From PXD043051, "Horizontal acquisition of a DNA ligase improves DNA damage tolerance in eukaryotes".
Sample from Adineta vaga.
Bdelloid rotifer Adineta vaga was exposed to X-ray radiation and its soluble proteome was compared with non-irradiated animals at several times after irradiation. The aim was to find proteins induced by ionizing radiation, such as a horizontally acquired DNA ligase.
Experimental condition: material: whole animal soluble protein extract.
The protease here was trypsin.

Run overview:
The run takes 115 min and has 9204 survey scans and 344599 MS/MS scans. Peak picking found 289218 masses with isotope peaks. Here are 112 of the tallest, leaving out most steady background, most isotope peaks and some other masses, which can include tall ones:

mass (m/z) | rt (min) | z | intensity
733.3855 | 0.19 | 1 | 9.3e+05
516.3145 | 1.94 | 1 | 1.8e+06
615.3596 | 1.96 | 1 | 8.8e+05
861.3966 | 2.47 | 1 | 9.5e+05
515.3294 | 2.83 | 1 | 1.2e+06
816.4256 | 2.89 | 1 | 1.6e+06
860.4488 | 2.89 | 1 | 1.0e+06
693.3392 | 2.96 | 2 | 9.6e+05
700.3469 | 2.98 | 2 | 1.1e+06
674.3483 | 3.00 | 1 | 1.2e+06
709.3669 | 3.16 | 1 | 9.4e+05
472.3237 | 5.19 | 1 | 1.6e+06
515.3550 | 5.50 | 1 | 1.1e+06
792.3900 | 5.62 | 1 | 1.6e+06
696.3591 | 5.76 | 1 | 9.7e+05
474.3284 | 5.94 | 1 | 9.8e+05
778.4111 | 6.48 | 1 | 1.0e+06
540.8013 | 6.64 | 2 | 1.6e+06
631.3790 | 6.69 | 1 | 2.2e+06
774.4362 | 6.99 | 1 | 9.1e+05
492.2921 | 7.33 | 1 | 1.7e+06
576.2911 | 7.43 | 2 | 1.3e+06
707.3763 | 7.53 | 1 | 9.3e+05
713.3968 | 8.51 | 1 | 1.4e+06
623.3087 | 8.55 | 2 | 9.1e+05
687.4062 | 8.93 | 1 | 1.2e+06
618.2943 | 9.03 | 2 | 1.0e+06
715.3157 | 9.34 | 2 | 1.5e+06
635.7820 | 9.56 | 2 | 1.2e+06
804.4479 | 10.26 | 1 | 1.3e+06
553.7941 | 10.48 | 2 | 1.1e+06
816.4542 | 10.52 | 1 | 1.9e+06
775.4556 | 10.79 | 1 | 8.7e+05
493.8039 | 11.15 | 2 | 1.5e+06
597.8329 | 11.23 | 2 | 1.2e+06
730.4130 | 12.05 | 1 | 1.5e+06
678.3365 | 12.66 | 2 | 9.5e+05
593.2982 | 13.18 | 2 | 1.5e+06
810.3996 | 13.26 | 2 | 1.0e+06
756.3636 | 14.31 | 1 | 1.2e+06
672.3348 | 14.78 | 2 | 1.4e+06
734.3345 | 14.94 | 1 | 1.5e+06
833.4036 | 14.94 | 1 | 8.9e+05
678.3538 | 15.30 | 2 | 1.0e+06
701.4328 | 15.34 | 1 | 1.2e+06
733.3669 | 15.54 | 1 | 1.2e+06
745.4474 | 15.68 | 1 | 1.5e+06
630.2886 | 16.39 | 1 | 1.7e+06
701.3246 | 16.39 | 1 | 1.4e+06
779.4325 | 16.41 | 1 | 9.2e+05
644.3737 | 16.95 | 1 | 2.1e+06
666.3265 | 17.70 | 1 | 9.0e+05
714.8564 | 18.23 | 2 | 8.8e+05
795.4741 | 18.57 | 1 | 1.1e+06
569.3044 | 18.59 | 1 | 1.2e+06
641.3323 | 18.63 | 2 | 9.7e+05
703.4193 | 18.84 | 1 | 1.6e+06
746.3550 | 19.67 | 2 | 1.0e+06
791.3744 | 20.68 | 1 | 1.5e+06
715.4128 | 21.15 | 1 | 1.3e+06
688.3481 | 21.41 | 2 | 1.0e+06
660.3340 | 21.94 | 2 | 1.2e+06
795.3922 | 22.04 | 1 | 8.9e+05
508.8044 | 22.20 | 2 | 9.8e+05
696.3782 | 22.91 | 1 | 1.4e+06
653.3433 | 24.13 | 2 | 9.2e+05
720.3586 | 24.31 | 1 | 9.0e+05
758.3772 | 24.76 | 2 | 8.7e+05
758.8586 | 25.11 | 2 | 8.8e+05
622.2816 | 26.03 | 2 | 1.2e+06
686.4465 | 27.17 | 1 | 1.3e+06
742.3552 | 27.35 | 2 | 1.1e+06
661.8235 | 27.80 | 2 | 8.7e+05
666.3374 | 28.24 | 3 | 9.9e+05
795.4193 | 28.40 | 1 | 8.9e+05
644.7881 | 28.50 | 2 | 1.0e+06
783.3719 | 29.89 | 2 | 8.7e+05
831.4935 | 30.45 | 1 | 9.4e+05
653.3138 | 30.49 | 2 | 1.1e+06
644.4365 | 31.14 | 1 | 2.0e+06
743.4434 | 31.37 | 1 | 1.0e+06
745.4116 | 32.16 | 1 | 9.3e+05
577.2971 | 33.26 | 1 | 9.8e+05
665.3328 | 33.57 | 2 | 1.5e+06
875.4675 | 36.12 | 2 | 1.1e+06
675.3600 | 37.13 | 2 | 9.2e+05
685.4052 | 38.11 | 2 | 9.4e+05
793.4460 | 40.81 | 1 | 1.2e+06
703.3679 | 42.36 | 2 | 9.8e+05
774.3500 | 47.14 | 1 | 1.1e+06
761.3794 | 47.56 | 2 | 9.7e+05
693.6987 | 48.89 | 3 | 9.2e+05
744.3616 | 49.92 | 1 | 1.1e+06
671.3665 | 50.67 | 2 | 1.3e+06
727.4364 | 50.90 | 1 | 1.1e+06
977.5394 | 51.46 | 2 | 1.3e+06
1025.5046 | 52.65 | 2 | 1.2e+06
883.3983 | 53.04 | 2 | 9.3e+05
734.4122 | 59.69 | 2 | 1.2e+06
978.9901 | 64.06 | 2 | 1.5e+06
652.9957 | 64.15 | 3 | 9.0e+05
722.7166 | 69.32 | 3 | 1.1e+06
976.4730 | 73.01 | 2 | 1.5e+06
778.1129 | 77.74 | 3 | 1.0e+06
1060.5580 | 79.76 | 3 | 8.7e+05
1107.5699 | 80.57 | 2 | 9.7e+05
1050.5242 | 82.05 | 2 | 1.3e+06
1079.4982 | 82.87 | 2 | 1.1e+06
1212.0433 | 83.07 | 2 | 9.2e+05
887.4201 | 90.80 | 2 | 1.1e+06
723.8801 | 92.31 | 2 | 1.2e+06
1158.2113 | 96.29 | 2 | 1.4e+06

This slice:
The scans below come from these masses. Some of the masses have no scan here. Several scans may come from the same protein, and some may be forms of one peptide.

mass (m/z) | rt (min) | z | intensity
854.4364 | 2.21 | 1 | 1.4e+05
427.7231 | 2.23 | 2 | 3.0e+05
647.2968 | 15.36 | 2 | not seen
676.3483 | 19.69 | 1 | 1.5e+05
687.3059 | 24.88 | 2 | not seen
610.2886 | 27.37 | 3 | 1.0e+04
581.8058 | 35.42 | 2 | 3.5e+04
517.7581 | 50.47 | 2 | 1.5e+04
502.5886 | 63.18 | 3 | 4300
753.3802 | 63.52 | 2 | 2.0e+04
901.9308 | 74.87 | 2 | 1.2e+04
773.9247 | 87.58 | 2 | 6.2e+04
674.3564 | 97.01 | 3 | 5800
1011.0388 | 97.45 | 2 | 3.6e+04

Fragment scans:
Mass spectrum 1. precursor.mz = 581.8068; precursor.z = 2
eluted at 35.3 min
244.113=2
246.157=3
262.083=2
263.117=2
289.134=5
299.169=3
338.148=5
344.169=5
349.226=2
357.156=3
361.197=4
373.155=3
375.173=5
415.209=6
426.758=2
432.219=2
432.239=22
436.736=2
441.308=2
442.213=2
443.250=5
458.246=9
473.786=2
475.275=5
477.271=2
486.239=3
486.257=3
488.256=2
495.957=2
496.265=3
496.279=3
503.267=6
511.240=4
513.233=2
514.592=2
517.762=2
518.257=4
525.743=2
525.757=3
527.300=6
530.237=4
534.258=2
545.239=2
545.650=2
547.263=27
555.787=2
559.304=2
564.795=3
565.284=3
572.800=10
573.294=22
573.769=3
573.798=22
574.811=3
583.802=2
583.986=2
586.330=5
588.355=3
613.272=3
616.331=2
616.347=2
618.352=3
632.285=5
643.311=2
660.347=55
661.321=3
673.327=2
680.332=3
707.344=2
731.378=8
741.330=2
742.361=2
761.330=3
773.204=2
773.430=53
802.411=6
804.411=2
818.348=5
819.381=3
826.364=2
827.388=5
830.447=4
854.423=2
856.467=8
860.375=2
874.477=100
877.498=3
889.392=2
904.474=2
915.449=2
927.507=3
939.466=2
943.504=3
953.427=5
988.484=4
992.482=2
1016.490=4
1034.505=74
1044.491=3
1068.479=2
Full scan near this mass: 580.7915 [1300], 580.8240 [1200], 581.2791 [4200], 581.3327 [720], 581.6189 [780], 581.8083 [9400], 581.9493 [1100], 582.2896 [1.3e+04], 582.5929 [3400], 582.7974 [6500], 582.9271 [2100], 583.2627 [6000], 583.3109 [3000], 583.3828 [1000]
Ions assigned:
361.197	y2
432.239	y3
547.263	y4
660.347	y5
773.430	y6
874.477	y7
1034.505	y8
517.762	y8²⁺
289.134	b2
503.267	b4
616.347	b5
731.378	b6
802.411	b7
988.484	b8
344.169	y2-NH3
415.209	y3-NH3
530.237	y4-NH3
643.311	y5-NH3
856.467	y7-H2O
1016.490	y8-H2O
373.155	b3-NH3
486.239	b4-NH3
588.355	a5
572.800	p-H2O²⁺
573.294	p-NH3²⁺
262.083	int(C(cam)T)
375.173	int(C(cam)TI)
443.250	int(TIID)
488.256	int(C(cam)TII)
573.798	p-NH3²⁺ 13C
Peptide: KC(cam)TIIDAWR
Reliability: very high
Source protein: Poly [ADP-ribose] polymerase (EDS130_LOCUS13543, A0A814EN69, Adineta ricciae)

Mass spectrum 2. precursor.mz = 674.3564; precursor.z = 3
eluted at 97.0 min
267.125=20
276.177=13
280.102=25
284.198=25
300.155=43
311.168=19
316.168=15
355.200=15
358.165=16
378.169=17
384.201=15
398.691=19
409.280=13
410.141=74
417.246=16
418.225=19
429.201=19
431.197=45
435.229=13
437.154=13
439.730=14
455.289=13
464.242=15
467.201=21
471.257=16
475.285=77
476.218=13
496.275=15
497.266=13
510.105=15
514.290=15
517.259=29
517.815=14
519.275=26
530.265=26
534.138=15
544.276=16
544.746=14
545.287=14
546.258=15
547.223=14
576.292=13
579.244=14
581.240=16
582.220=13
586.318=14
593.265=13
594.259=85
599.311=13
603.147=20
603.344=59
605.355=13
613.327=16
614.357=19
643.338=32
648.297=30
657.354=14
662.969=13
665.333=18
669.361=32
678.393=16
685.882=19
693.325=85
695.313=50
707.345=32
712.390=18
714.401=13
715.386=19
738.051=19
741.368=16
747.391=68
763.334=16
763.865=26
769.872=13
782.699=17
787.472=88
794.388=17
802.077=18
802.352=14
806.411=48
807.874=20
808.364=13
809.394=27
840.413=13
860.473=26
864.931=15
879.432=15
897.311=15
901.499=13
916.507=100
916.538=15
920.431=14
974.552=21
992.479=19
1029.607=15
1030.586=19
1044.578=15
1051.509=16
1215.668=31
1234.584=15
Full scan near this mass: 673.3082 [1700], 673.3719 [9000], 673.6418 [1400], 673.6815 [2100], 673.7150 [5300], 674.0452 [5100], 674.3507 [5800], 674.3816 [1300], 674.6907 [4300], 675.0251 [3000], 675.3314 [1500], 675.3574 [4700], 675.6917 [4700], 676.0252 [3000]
Ions assigned:
475.285	y4
603.344	y5
787.472	y7
916.507	y8
1029.607	y9
1215.668	y11
714.401	y13²⁺
410.141	b3
594.259	b5
693.325	b6
806.411	b7
992.479	b9
1234.584	b11
586.318	y5-NH3
657.354	y6-NH3
665.333	a6
284.198	int(LAV)
300.155	int(LAD)
316.168	int(MLA)
429.201	int(ADIE)
431.197	int(DMLA)
Peptide: YDMLAVLADIELAQSIQK
Reliability: very high
Source protein: Poly [ADP-ribose] polymerase (EDS130_LOCUS13543, A0A814EN69, Adineta ricciae)

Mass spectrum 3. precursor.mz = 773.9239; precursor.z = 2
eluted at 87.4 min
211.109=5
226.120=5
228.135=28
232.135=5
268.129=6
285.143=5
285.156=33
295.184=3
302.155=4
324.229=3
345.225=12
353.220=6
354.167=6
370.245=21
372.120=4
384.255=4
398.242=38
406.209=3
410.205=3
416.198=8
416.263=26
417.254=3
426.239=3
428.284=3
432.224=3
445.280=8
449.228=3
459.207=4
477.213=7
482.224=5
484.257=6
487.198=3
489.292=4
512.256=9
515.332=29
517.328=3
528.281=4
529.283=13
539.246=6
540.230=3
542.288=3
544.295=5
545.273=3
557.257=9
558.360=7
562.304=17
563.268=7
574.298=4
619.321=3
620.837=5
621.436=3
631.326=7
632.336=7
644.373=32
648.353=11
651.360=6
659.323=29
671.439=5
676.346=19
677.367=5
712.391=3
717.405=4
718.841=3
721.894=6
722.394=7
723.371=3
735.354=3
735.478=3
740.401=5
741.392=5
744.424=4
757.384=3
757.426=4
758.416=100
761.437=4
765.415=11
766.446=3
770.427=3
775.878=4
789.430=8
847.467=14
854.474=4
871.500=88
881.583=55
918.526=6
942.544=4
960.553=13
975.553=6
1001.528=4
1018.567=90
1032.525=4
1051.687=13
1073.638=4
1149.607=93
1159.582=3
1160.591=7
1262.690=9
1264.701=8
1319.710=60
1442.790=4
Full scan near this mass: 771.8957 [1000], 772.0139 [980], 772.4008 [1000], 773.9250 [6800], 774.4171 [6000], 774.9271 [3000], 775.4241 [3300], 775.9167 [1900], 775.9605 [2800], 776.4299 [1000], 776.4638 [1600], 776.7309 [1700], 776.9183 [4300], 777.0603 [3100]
Ions assigned:
345.225	y3
416.263	y4
515.332	y5
644.373	y6
758.416	y7
871.500	y8
1018.567	y9
1149.607	y10
1262.690	y11
1319.710	y12
228.135	b2
285.156	b3
398.242	b4
529.283	b5
676.346	b6
789.430	b7
1032.525	b9
740.401	y7-H2O
741.392	y7-NH3
854.474	y8-NH3
1001.528	y9-NH3
651.360	y12-H2O²⁺
211.109	b2-NH3
268.129	b3-NH3
512.256	b5-NH3
659.323	b6-NH3
370.245	a4
648.353	a6
761.437	a7
765.415	p-NH3²⁺
302.155	int(GIM)
Peptide: NIGIMFLNEVALGR
Reliability: very high
Source protein: Poly [ADP-ribose] polymerase (EDS130_LOCUS13543, A0A814EN69, Adineta ricciae)

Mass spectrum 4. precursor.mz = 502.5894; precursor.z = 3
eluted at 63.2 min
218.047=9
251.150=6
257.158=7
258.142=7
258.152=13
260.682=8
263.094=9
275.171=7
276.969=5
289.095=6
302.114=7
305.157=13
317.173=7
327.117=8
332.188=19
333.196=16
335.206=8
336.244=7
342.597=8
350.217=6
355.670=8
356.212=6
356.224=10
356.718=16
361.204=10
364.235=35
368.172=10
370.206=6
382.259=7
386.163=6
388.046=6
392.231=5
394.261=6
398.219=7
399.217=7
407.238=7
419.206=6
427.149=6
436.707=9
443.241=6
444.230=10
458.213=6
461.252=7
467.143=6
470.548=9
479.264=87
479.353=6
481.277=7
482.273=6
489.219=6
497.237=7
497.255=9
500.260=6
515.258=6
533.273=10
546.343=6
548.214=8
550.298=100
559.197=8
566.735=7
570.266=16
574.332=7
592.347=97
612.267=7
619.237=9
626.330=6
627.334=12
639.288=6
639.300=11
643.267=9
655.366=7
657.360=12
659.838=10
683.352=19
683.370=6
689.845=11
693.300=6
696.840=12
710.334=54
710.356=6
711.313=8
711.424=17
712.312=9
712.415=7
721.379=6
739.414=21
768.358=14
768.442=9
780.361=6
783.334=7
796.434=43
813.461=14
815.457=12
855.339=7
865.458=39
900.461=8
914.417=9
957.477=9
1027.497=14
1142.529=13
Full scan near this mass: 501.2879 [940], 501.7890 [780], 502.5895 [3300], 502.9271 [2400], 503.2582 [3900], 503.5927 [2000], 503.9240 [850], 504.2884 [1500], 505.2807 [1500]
Ions assigned:
275.171	y2
332.188	y3
479.264	y4
550.298	y5
710.334	y6
355.670	y6²⁺
914.417	y8
1142.529	y10
696.840	y12²⁺
364.235	b3
592.347	b5
739.414	b6
370.206	b6²⁺
796.434	b7
1027.497	b9
257.158	y2-H2O
258.142	y2-NH3
461.252	y4-H2O
533.273	y5-NH3
693.300	y6-NH3
574.332	b5-H2O
361.204	b6-H2O²⁺
336.244	a3
768.442	a7
251.150	int(LH)
289.095	int(GC(cam)A)
Peptide: ILHIDFGC(cam)AFGQK
Reliability: very high
Source protein: PI3K/PI4K catalytic domain-containing protein (IZO911_LOCUS39644, A0A815L6I0, Adineta steineri)

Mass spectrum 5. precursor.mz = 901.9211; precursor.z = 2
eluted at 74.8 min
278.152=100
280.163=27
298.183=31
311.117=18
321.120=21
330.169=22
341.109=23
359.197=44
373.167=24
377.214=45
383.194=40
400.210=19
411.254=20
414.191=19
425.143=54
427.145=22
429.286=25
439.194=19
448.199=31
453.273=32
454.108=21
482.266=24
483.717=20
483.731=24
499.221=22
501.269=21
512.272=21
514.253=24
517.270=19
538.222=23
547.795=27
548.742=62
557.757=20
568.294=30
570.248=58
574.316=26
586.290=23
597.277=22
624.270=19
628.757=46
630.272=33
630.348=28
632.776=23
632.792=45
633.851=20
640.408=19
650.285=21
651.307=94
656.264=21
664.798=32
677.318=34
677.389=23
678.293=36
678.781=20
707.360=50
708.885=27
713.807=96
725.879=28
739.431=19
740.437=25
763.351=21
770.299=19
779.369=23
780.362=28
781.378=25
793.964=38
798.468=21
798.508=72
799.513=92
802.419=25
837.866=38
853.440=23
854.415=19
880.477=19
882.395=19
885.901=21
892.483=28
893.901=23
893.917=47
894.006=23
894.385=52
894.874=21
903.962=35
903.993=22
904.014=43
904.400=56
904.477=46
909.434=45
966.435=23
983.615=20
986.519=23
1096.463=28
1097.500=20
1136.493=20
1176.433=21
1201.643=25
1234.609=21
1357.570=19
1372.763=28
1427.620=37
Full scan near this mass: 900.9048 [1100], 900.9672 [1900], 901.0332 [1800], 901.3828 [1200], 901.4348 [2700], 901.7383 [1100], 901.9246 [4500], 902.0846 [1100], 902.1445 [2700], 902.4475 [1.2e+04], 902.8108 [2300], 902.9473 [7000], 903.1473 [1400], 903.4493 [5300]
Ions assigned:
278.152	y2
707.360	y6
909.434	y8
425.143	b4
538.222	b5
651.307	b6
779.369	b7
894.385	b8
1096.463	b10
548.742	b10²⁺
628.757	b11²⁺
678.293	b12²⁺
713.807	b13²⁺
763.351	b14²⁺
439.194	b8-NH3²⁺
Peptide: HGDDLLQDAMC(cam)VAVMK
Reliability: very high
Source protein: a variant or close relative of PI3K/PI4K catalytic domain-containing protein (IZO911_LOCUS39644, A0A815L6I0, Adineta steineri)

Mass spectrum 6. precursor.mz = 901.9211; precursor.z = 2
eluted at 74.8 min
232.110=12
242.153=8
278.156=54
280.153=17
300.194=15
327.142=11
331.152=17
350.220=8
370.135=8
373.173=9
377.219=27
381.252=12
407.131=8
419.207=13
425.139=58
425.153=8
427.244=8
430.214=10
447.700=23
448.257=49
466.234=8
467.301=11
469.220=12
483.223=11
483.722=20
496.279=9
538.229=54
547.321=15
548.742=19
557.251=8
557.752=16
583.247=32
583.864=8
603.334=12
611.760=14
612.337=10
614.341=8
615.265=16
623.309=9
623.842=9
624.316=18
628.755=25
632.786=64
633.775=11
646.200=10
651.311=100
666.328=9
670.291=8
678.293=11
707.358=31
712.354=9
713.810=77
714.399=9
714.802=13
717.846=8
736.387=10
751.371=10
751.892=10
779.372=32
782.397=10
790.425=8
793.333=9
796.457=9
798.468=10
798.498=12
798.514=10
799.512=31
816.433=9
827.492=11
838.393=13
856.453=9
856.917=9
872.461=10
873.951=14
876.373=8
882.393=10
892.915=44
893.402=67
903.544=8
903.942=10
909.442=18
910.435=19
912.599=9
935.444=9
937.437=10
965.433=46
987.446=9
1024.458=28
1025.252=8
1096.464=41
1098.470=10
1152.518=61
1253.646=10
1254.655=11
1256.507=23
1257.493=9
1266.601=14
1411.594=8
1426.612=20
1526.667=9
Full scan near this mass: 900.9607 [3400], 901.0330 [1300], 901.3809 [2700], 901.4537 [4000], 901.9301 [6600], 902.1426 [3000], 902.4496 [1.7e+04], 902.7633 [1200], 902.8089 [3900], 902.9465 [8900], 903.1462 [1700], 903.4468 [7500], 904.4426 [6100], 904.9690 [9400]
Same precursor as scan 5 and at about the same time. The peaks in common include that scan's b10, b10²⁺, b11²⁺, b12²⁺, b13²⁺, y2, y6 and y8.
Ions assigned:
278.156	y2
377.219	y3
448.257	y4
547.321	y5
707.358	y6
838.393	y7
909.442	y8
1024.458	y9
1152.518	y10
425.139	b4
538.229	b5
651.311	b6
779.372	b7
447.700	b8²⁺
965.433	b9
483.223	b9²⁺
1096.464	b10
548.742	b10²⁺
1256.507	b11
628.755	b11²⁺
678.293	b12²⁺
1426.612	b13
713.810	b13²⁺
407.131	b4-H2O
876.373	b8-H2O
751.371	a7
937.437	a9
892.915	p-H2O²⁺
893.402	p-NH3²⁺
430.214	int(C(cam)VAV)
Peptide: HGDDLLQDAMC(cam)VAVMK
Reliability: very high
Source protein: a variant or close relative of PI3K/PI4K catalytic domain-containing protein (IZO911_LOCUS39644, A0A815L6I0, Adineta steineri)

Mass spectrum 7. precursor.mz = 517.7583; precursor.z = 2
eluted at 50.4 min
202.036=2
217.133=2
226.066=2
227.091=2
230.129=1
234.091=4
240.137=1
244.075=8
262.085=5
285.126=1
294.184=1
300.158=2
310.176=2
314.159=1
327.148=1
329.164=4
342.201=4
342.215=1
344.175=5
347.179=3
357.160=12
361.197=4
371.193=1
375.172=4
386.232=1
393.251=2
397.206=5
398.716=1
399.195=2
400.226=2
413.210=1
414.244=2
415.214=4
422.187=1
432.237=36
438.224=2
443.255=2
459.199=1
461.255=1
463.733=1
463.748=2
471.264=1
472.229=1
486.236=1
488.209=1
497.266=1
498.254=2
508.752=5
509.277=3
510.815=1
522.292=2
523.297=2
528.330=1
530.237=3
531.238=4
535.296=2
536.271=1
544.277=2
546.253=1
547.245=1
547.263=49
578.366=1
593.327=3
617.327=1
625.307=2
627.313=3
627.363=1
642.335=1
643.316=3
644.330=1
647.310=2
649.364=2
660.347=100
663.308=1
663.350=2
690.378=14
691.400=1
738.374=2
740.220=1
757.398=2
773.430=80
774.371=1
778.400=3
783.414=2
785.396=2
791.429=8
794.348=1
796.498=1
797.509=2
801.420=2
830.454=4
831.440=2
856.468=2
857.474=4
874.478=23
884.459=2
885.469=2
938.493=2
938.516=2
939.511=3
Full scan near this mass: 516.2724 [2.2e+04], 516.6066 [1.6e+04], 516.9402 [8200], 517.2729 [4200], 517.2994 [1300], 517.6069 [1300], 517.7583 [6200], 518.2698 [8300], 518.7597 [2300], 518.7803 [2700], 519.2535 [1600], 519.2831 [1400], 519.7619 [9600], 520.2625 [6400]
Relative to scan 1, this peptide measures about 128.10 Da lighter. The peaks in common include scan 1's y2, y3, y4, y5, y6 and y7. Shifted by that mass: scan 1's b4 to 375.172 (b3 here).
Ions assigned:
361.197	y2
432.237	y3
547.263	y4
660.347	y5
773.430	y6
874.478	y7
262.085	b2
375.172	b3
344.175	y2-NH3
415.214	y3-NH3
530.237	y4-NH3
642.335	y5-H2O
643.316	y5-NH3
856.468	y7-H2O
244.075	b2-H2O
357.160	b3-H2O
234.091	a2
347.179	a3
508.752	p-H2O²⁺
300.158	int(IDA)
342.201	int(IID)
486.236	int(IDAW)
Peptide: C(cam)TIIDAWR
Reliability: very high
Source protein: Poly [ADP-ribose] polymerase (EDS130_LOCUS13543, A0A814EN69, Adineta ricciae)
Probably co-isolated: PFTPAEVFK [z=2] - y3 393.251, y4 522.292, y5 593.327, y6 690.378, y7 791.429, y8 938.493

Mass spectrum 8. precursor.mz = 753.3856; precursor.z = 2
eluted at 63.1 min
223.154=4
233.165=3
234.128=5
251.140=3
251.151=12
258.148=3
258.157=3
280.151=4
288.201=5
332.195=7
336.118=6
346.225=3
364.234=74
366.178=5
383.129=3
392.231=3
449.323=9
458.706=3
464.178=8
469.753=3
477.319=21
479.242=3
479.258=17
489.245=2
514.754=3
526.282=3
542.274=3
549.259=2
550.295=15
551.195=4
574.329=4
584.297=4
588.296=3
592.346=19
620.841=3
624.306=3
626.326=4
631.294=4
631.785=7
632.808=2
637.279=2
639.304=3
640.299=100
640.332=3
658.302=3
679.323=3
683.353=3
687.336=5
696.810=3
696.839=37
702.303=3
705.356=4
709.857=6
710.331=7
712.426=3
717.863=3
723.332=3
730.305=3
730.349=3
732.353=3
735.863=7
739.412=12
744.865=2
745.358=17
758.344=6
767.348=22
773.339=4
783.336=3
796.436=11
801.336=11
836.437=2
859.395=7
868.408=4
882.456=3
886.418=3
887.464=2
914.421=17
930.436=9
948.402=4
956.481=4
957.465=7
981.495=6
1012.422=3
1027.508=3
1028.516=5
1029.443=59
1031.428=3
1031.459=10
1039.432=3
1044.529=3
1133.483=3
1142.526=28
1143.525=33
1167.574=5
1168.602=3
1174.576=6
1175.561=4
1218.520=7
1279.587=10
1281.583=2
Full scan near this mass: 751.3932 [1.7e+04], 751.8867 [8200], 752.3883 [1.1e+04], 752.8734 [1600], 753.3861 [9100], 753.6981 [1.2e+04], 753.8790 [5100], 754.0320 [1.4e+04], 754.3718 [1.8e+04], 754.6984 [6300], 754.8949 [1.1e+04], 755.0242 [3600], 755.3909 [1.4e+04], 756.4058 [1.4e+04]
The same neutral mass as scan 4, in a different charge state and at about the same time. Recurring here: scan 4's b9, y3, y4, y5, y6, y8, y10 and y12²⁺.
Ions assigned:
332.195	y3
479.258	y4
550.295	y5
710.331	y6
767.348	y7
914.421	y8
1029.443	y9
1142.526	y10
1279.587	y11
640.299	y11²⁺
696.839	y12²⁺
364.234	b3
477.319	b4
592.346	b5
739.412	b6
796.436	b7
956.481	b8
1027.508	b9
1174.576	b10
258.148	y2-NH3
1012.422	y9-NH3
631.294	y11-H2O²⁺
631.785	y11-NH3²⁺
346.225	b3-H2O
574.329	b5-H2O
449.323	a4
744.865	p-NH3²⁺
223.154	int(LH-CO)
251.151	int(LH)
366.178	int(HID)
1143.525	y10 13C
Peptide: ILHIDFGC(cam)AFGQK
Reliability: very high
Source protein: PI3K/PI4K catalytic domain-containing protein (IZO911_LOCUS39644, A0A815L6I0, Adineta steineri)

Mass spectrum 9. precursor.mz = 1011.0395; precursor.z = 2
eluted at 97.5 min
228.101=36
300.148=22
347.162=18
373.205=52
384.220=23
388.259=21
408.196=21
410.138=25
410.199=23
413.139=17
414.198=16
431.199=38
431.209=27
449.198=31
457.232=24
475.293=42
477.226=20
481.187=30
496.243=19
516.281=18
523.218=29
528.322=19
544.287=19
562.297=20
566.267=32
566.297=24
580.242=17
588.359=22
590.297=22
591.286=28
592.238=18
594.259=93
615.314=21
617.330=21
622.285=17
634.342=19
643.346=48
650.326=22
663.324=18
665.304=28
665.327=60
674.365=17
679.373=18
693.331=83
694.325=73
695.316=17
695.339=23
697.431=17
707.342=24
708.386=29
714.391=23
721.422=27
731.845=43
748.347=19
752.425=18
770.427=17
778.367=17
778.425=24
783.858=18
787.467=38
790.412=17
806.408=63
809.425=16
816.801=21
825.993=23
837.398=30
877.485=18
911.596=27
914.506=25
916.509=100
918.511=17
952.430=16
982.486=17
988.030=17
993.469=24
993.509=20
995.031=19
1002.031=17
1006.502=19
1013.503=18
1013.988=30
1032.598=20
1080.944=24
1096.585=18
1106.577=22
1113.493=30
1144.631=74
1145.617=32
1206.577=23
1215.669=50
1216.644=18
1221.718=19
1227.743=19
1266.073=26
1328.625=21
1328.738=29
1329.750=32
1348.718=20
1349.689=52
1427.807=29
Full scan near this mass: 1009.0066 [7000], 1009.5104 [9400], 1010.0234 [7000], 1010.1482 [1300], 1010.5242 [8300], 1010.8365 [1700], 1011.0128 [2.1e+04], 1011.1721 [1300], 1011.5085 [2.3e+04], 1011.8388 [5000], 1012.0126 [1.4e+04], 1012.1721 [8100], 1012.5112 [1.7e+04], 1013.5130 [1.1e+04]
Same neutral mass as scan 2, in a different charge state and at about the same time. Shared peaks include scan 2's b3, b5, b6, b7, y4, y7, y8 and y11.
Ions assigned:
388.259	y3
475.293	y4
787.467	y7
916.509	y8
1144.631	y10
1215.669	y11
1328.738	y12
1427.807	y13
410.138	b3
523.218	b4
594.259	b5
693.331	b6
806.408	b7
770.427	y7-NH3
566.267	a5
1002.031	p-H2O²⁺
431.199	int(DMLA)
1329.750	y12 13C
Peptide: YDMLAVLADIELAQSIQK
Reliability: very high
Source protein: Poly [ADP-ribose] polymerase (EDS130_LOCUS13543, A0A814EN69, Adineta ricciae)

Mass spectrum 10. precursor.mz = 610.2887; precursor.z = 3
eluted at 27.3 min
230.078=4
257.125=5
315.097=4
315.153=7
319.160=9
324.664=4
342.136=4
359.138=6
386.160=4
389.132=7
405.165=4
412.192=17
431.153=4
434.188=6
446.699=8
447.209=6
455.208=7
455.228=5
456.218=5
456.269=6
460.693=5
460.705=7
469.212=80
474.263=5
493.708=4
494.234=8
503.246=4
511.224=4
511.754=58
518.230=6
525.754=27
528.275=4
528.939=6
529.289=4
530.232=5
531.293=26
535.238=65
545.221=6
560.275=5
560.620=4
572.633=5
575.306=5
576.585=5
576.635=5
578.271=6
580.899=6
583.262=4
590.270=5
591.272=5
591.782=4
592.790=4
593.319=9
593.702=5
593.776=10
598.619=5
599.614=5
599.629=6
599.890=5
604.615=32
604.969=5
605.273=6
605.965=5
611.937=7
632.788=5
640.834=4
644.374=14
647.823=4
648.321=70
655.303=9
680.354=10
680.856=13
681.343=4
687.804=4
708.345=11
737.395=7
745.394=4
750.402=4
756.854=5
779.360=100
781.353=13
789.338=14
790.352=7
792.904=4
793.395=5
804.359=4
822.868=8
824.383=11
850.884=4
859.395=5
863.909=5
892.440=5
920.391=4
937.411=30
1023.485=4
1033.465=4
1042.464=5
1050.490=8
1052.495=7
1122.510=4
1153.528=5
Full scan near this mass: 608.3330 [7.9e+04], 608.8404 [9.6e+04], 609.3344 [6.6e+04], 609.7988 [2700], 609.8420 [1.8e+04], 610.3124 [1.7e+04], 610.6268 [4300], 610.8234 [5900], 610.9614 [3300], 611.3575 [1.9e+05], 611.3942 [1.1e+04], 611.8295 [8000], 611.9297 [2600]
Ions assigned:
319.160	y3
434.188	y4
535.238	y5
648.321	y6
324.664	y6²⁺
779.360	y7
892.440	y8
822.868	y14²⁺
593.319	b5
708.345	b6
412.192	b7²⁺
937.411	b8
469.212	b8²⁺
1050.490	b9
525.754	b9²⁺
591.272	b10²⁺
647.823	b11²⁺
756.854	y13-NH3²⁺
575.306	b5-H2O
920.391	b8-NH3
460.693	b8-NH3²⁺
1033.465	b9-NH3
804.359	b14-H2O²⁺
680.354	a6
604.615	p-NH3³⁺
230.078	int(DN)
389.132	int(TDDG)
Peptide: LADRHDDNIMITDDGK
Reliability: very high
Source protein: PI3K/PI4K catalytic domain-containing protein (IZO911_LOCUS39644, A0A815L6I0, Adineta steineri)

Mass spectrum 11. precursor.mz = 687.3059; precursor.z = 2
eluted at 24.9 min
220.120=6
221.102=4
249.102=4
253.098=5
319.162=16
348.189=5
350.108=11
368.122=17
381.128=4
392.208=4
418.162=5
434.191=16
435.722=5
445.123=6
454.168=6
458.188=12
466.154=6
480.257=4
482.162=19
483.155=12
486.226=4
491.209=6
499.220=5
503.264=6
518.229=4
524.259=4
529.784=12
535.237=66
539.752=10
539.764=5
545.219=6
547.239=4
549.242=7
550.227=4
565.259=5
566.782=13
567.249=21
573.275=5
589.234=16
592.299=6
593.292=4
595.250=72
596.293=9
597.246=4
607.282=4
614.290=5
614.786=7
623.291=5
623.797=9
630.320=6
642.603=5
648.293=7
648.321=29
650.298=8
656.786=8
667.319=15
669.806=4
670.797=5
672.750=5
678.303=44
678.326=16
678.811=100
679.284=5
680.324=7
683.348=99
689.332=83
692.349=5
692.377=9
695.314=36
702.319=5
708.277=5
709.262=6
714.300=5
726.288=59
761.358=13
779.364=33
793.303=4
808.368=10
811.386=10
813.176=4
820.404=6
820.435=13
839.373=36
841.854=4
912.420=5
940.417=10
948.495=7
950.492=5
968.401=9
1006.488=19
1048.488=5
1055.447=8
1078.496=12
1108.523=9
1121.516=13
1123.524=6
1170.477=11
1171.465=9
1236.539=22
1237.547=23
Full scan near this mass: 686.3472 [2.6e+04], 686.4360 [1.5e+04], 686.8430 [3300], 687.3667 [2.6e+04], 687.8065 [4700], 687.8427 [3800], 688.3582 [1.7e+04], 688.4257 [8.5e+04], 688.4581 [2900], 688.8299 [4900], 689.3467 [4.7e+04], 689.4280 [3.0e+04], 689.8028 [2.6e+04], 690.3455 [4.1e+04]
Relative to scan 10, the neutral mass is about 455.25 Da lighter. The peaks in common include scan 10's y3, y4, y5, y6 and y7. Moved by the same mass: that scan's b6 to 253.098 (b2 here), b8 to 482.162 (b4 here), b9 to 595.250 (b5 here).
Ions assigned:
319.162	y3
434.191	y4
535.237	y5
648.321	y6
779.364	y7
1006.488	y9
1121.516	y10
1236.539	y11
253.098	b2
368.122	b3
482.162	b4
595.250	b5
726.288	b6
839.373	b7
940.417	b8
1055.447	b9
1170.477	b10
761.358	y7-H2O
350.108	b3-H2O
708.277	b6-H2O
709.262	b6-NH3
454.168	a4
567.249	a5
912.420	a8
678.303	p-H2O²⁺
458.188	int(DDNI)
1237.547	y11 13C
Peptide: HDDNIMITDDGK
Reliability: very high
Source protein: PI3K/PI4K catalytic domain-containing protein (IZO911_LOCUS39644, A0A815L6I0, Adineta steineri)

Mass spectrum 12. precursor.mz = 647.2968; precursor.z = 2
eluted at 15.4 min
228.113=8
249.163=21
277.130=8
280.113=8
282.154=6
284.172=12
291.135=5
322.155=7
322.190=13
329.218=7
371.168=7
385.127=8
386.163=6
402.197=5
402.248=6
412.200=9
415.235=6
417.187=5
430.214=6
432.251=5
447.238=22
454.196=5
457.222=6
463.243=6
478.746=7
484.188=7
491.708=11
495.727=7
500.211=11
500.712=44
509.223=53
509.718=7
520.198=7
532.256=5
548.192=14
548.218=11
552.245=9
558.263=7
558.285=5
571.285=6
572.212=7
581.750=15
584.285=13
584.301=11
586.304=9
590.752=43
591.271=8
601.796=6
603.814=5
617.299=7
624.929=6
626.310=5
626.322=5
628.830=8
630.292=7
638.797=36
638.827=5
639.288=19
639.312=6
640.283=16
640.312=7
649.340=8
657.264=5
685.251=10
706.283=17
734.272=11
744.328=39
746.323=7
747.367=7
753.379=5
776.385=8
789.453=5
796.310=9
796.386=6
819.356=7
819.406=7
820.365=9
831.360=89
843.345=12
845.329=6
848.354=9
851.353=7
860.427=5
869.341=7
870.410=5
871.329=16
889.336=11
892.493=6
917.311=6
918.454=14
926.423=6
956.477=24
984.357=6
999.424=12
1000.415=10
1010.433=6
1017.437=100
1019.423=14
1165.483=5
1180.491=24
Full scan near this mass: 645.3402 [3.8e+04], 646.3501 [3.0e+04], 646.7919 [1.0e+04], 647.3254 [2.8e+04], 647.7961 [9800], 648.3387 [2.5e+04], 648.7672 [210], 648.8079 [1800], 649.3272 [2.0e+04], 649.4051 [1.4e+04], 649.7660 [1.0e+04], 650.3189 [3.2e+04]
Ions assigned:
284.172	y2
447.238	y3
584.301	y4
744.328	y5
831.360	y6
1017.437	y7
509.223	y7²⁺
1180.491	y8
590.752	y8²⁺
1010.433	b7
430.214	y3-NH3
999.424	y7-H2O
1000.415	y7-NH3
500.211	y7-H2O²⁺
500.712	y7-NH3²⁺
581.750	y8-H2O²⁺
532.256	b4-H2O
249.163	a2
385.127	int(SC(cam)H)
548.192	int(SC(cam)HY)
Peptide: LYWSC(cam)HYHK
Reliability: very high
Source protein: PI3K/PI4K catalytic domain-containing protein (IZO911_LOCUS39644, A0A815L6I0, Adineta steineri)

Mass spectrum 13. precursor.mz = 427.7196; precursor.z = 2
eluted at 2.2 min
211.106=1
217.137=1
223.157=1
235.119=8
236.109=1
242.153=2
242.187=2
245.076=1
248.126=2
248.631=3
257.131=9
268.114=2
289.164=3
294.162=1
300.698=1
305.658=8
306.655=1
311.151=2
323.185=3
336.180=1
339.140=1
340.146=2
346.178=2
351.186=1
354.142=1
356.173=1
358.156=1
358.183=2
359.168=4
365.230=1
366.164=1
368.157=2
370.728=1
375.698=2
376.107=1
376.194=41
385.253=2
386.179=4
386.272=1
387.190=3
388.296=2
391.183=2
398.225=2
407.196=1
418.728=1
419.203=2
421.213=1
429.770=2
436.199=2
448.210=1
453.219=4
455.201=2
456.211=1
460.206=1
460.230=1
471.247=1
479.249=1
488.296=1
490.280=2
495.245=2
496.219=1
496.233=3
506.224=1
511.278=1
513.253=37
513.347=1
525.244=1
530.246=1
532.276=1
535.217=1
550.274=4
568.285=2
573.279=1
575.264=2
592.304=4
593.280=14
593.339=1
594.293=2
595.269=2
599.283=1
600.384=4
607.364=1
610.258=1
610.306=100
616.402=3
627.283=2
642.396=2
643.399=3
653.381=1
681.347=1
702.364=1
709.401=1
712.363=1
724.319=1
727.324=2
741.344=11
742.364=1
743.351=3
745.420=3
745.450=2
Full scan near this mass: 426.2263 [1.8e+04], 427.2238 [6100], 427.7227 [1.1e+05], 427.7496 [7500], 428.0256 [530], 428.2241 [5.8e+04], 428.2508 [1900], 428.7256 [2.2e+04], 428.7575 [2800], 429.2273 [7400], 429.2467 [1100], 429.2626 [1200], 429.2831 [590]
Ions assigned:
289.164	y3
376.194	y4
513.253	y5
257.131	y5²⁺
610.306	y6
305.658	y6²⁺
741.344	y7
479.249	b4
358.183	y4-H2O
359.168	y4-NH3
495.245	y5-H2O
496.233	y5-NH3
248.126	y5-H2O²⁺
592.304	y6-H2O
593.280	y6-NH3
724.319	y7-NH3
217.137	a2
419.203	p-NH3²⁺
235.119	int(PH)
339.140	int(HSGG)
Peptide: IMPHSGGR
Reliability: very high
Source protein: Poly [ADP-ribose] polymerase (EDS130_LOCUS13543, A0A814EN69, Adineta ricciae)

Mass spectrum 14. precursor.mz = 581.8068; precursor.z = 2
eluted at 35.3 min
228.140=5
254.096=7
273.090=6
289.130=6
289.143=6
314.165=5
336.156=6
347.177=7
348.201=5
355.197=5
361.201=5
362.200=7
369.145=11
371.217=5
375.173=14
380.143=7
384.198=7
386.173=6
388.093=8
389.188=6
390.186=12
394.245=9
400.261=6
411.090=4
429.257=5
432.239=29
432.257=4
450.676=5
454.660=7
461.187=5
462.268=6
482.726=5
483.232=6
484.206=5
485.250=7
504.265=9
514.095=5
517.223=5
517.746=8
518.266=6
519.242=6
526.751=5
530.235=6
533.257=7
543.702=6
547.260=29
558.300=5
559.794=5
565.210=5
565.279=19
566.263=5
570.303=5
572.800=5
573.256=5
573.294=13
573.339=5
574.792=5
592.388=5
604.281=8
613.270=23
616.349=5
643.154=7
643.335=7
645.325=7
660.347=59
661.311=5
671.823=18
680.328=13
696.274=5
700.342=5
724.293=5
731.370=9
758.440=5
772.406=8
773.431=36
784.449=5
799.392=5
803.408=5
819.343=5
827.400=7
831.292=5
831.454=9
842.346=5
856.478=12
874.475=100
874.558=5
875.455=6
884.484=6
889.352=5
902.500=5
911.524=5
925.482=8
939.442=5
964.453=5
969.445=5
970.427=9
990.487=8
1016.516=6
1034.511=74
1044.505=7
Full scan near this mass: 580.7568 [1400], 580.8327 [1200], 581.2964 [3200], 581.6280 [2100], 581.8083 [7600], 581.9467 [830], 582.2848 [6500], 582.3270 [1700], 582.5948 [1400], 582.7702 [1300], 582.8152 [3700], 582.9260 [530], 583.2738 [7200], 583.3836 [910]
The same precursor as scan 1 and at about the same time. Shared peaks include that scan's b6, y2, y3, y4, y5, y6, y7 and y8.
Ions assigned:
361.201	y2
432.239	y3
547.260	y4
660.347	y5
773.431	y6
874.475	y7
1034.511	y8
289.130	b2
390.186	b3
616.349	b5
731.370	b6
530.235	y4-NH3
856.478	y7-H2O
1016.516	y8-H2O
485.250	b4-H2O
572.800	p-H2O²⁺
573.294	p-NH3²⁺
375.173	int(C(cam)TI)
Peptide: KC(cam)TIIDAWR
Reliability: very high
Source protein: Poly [ADP-ribose] polymerase (EDS130_LOCUS13543, A0A814EN69, Adineta ricciae)

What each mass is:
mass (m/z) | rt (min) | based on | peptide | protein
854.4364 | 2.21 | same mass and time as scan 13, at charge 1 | IMPHSGGR | Poly [ADP-ribose] polymerase (A0A814EN69)
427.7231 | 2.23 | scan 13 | IMPHSGGR | Poly [ADP-ribose] polymerase (A0A814EN69)
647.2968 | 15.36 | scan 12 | LYWSC(cam)HYHK | PI3K/PI4K catalytic domain-containing protein (A0A815L6I0)
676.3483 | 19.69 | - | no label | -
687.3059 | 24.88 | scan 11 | HDDNIMITDDGK | PI3K/PI4K catalytic domain-containing protein (A0A815L6I0)
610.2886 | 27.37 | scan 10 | LADRHDDNIMITDDGK | PI3K/PI4K catalytic domain-containing protein (A0A815L6I0)
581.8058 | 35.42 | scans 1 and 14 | KC(cam)TIIDAWR | Poly [ADP-ribose] polymerase (A0A814EN69)
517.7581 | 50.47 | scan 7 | C(cam)TIIDAWR | Poly [ADP-ribose] polymerase (A0A814EN69)
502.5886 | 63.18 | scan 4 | ILHIDFGC(cam)AFGQK | PI3K/PI4K catalytic domain-containing protein (A0A815L6I0)
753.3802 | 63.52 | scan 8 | ILHIDFGC(cam)AFGQK | PI3K/PI4K catalytic domain-containing protein (A0A815L6I0)
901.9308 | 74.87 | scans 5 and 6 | HGDDLLQDAMC(cam)VAVMK | a variant or close relative of PI3K/PI4K catalytic domain-containing protein (A0A815L6I0)
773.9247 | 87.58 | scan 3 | NIGIMFLNEVALGR | Poly [ADP-ribose] polymerase (A0A814EN69)
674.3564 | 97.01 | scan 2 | YDMLAVLADIELAQSIQK | Poly [ADP-ribose] polymerase (A0A814EN69)
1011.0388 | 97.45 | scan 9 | YDMLAVLADIELAQSIQK | Poly [ADP-ribose] polymerase (A0A814EN69)

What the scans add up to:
- Scans 1, 2, 3, 7, 9, 13 and 14: 5 peptides of Poly [ADP-ribose] polymerase (EDS130_LOCUS13543, A0A814EN69, Adineta ricciae). These scans cover residues 315-332, 388-396, 437-444 and 471-484 of its 806 residues.
- Scans 4, 5, 6, 8, 10, 11 and 12: 5 peptides of PI3K/PI4K catalytic domain-containing protein (IZO911_LOCUS39644, A0A815L6I0, Adineta steineri) or of its close relatives.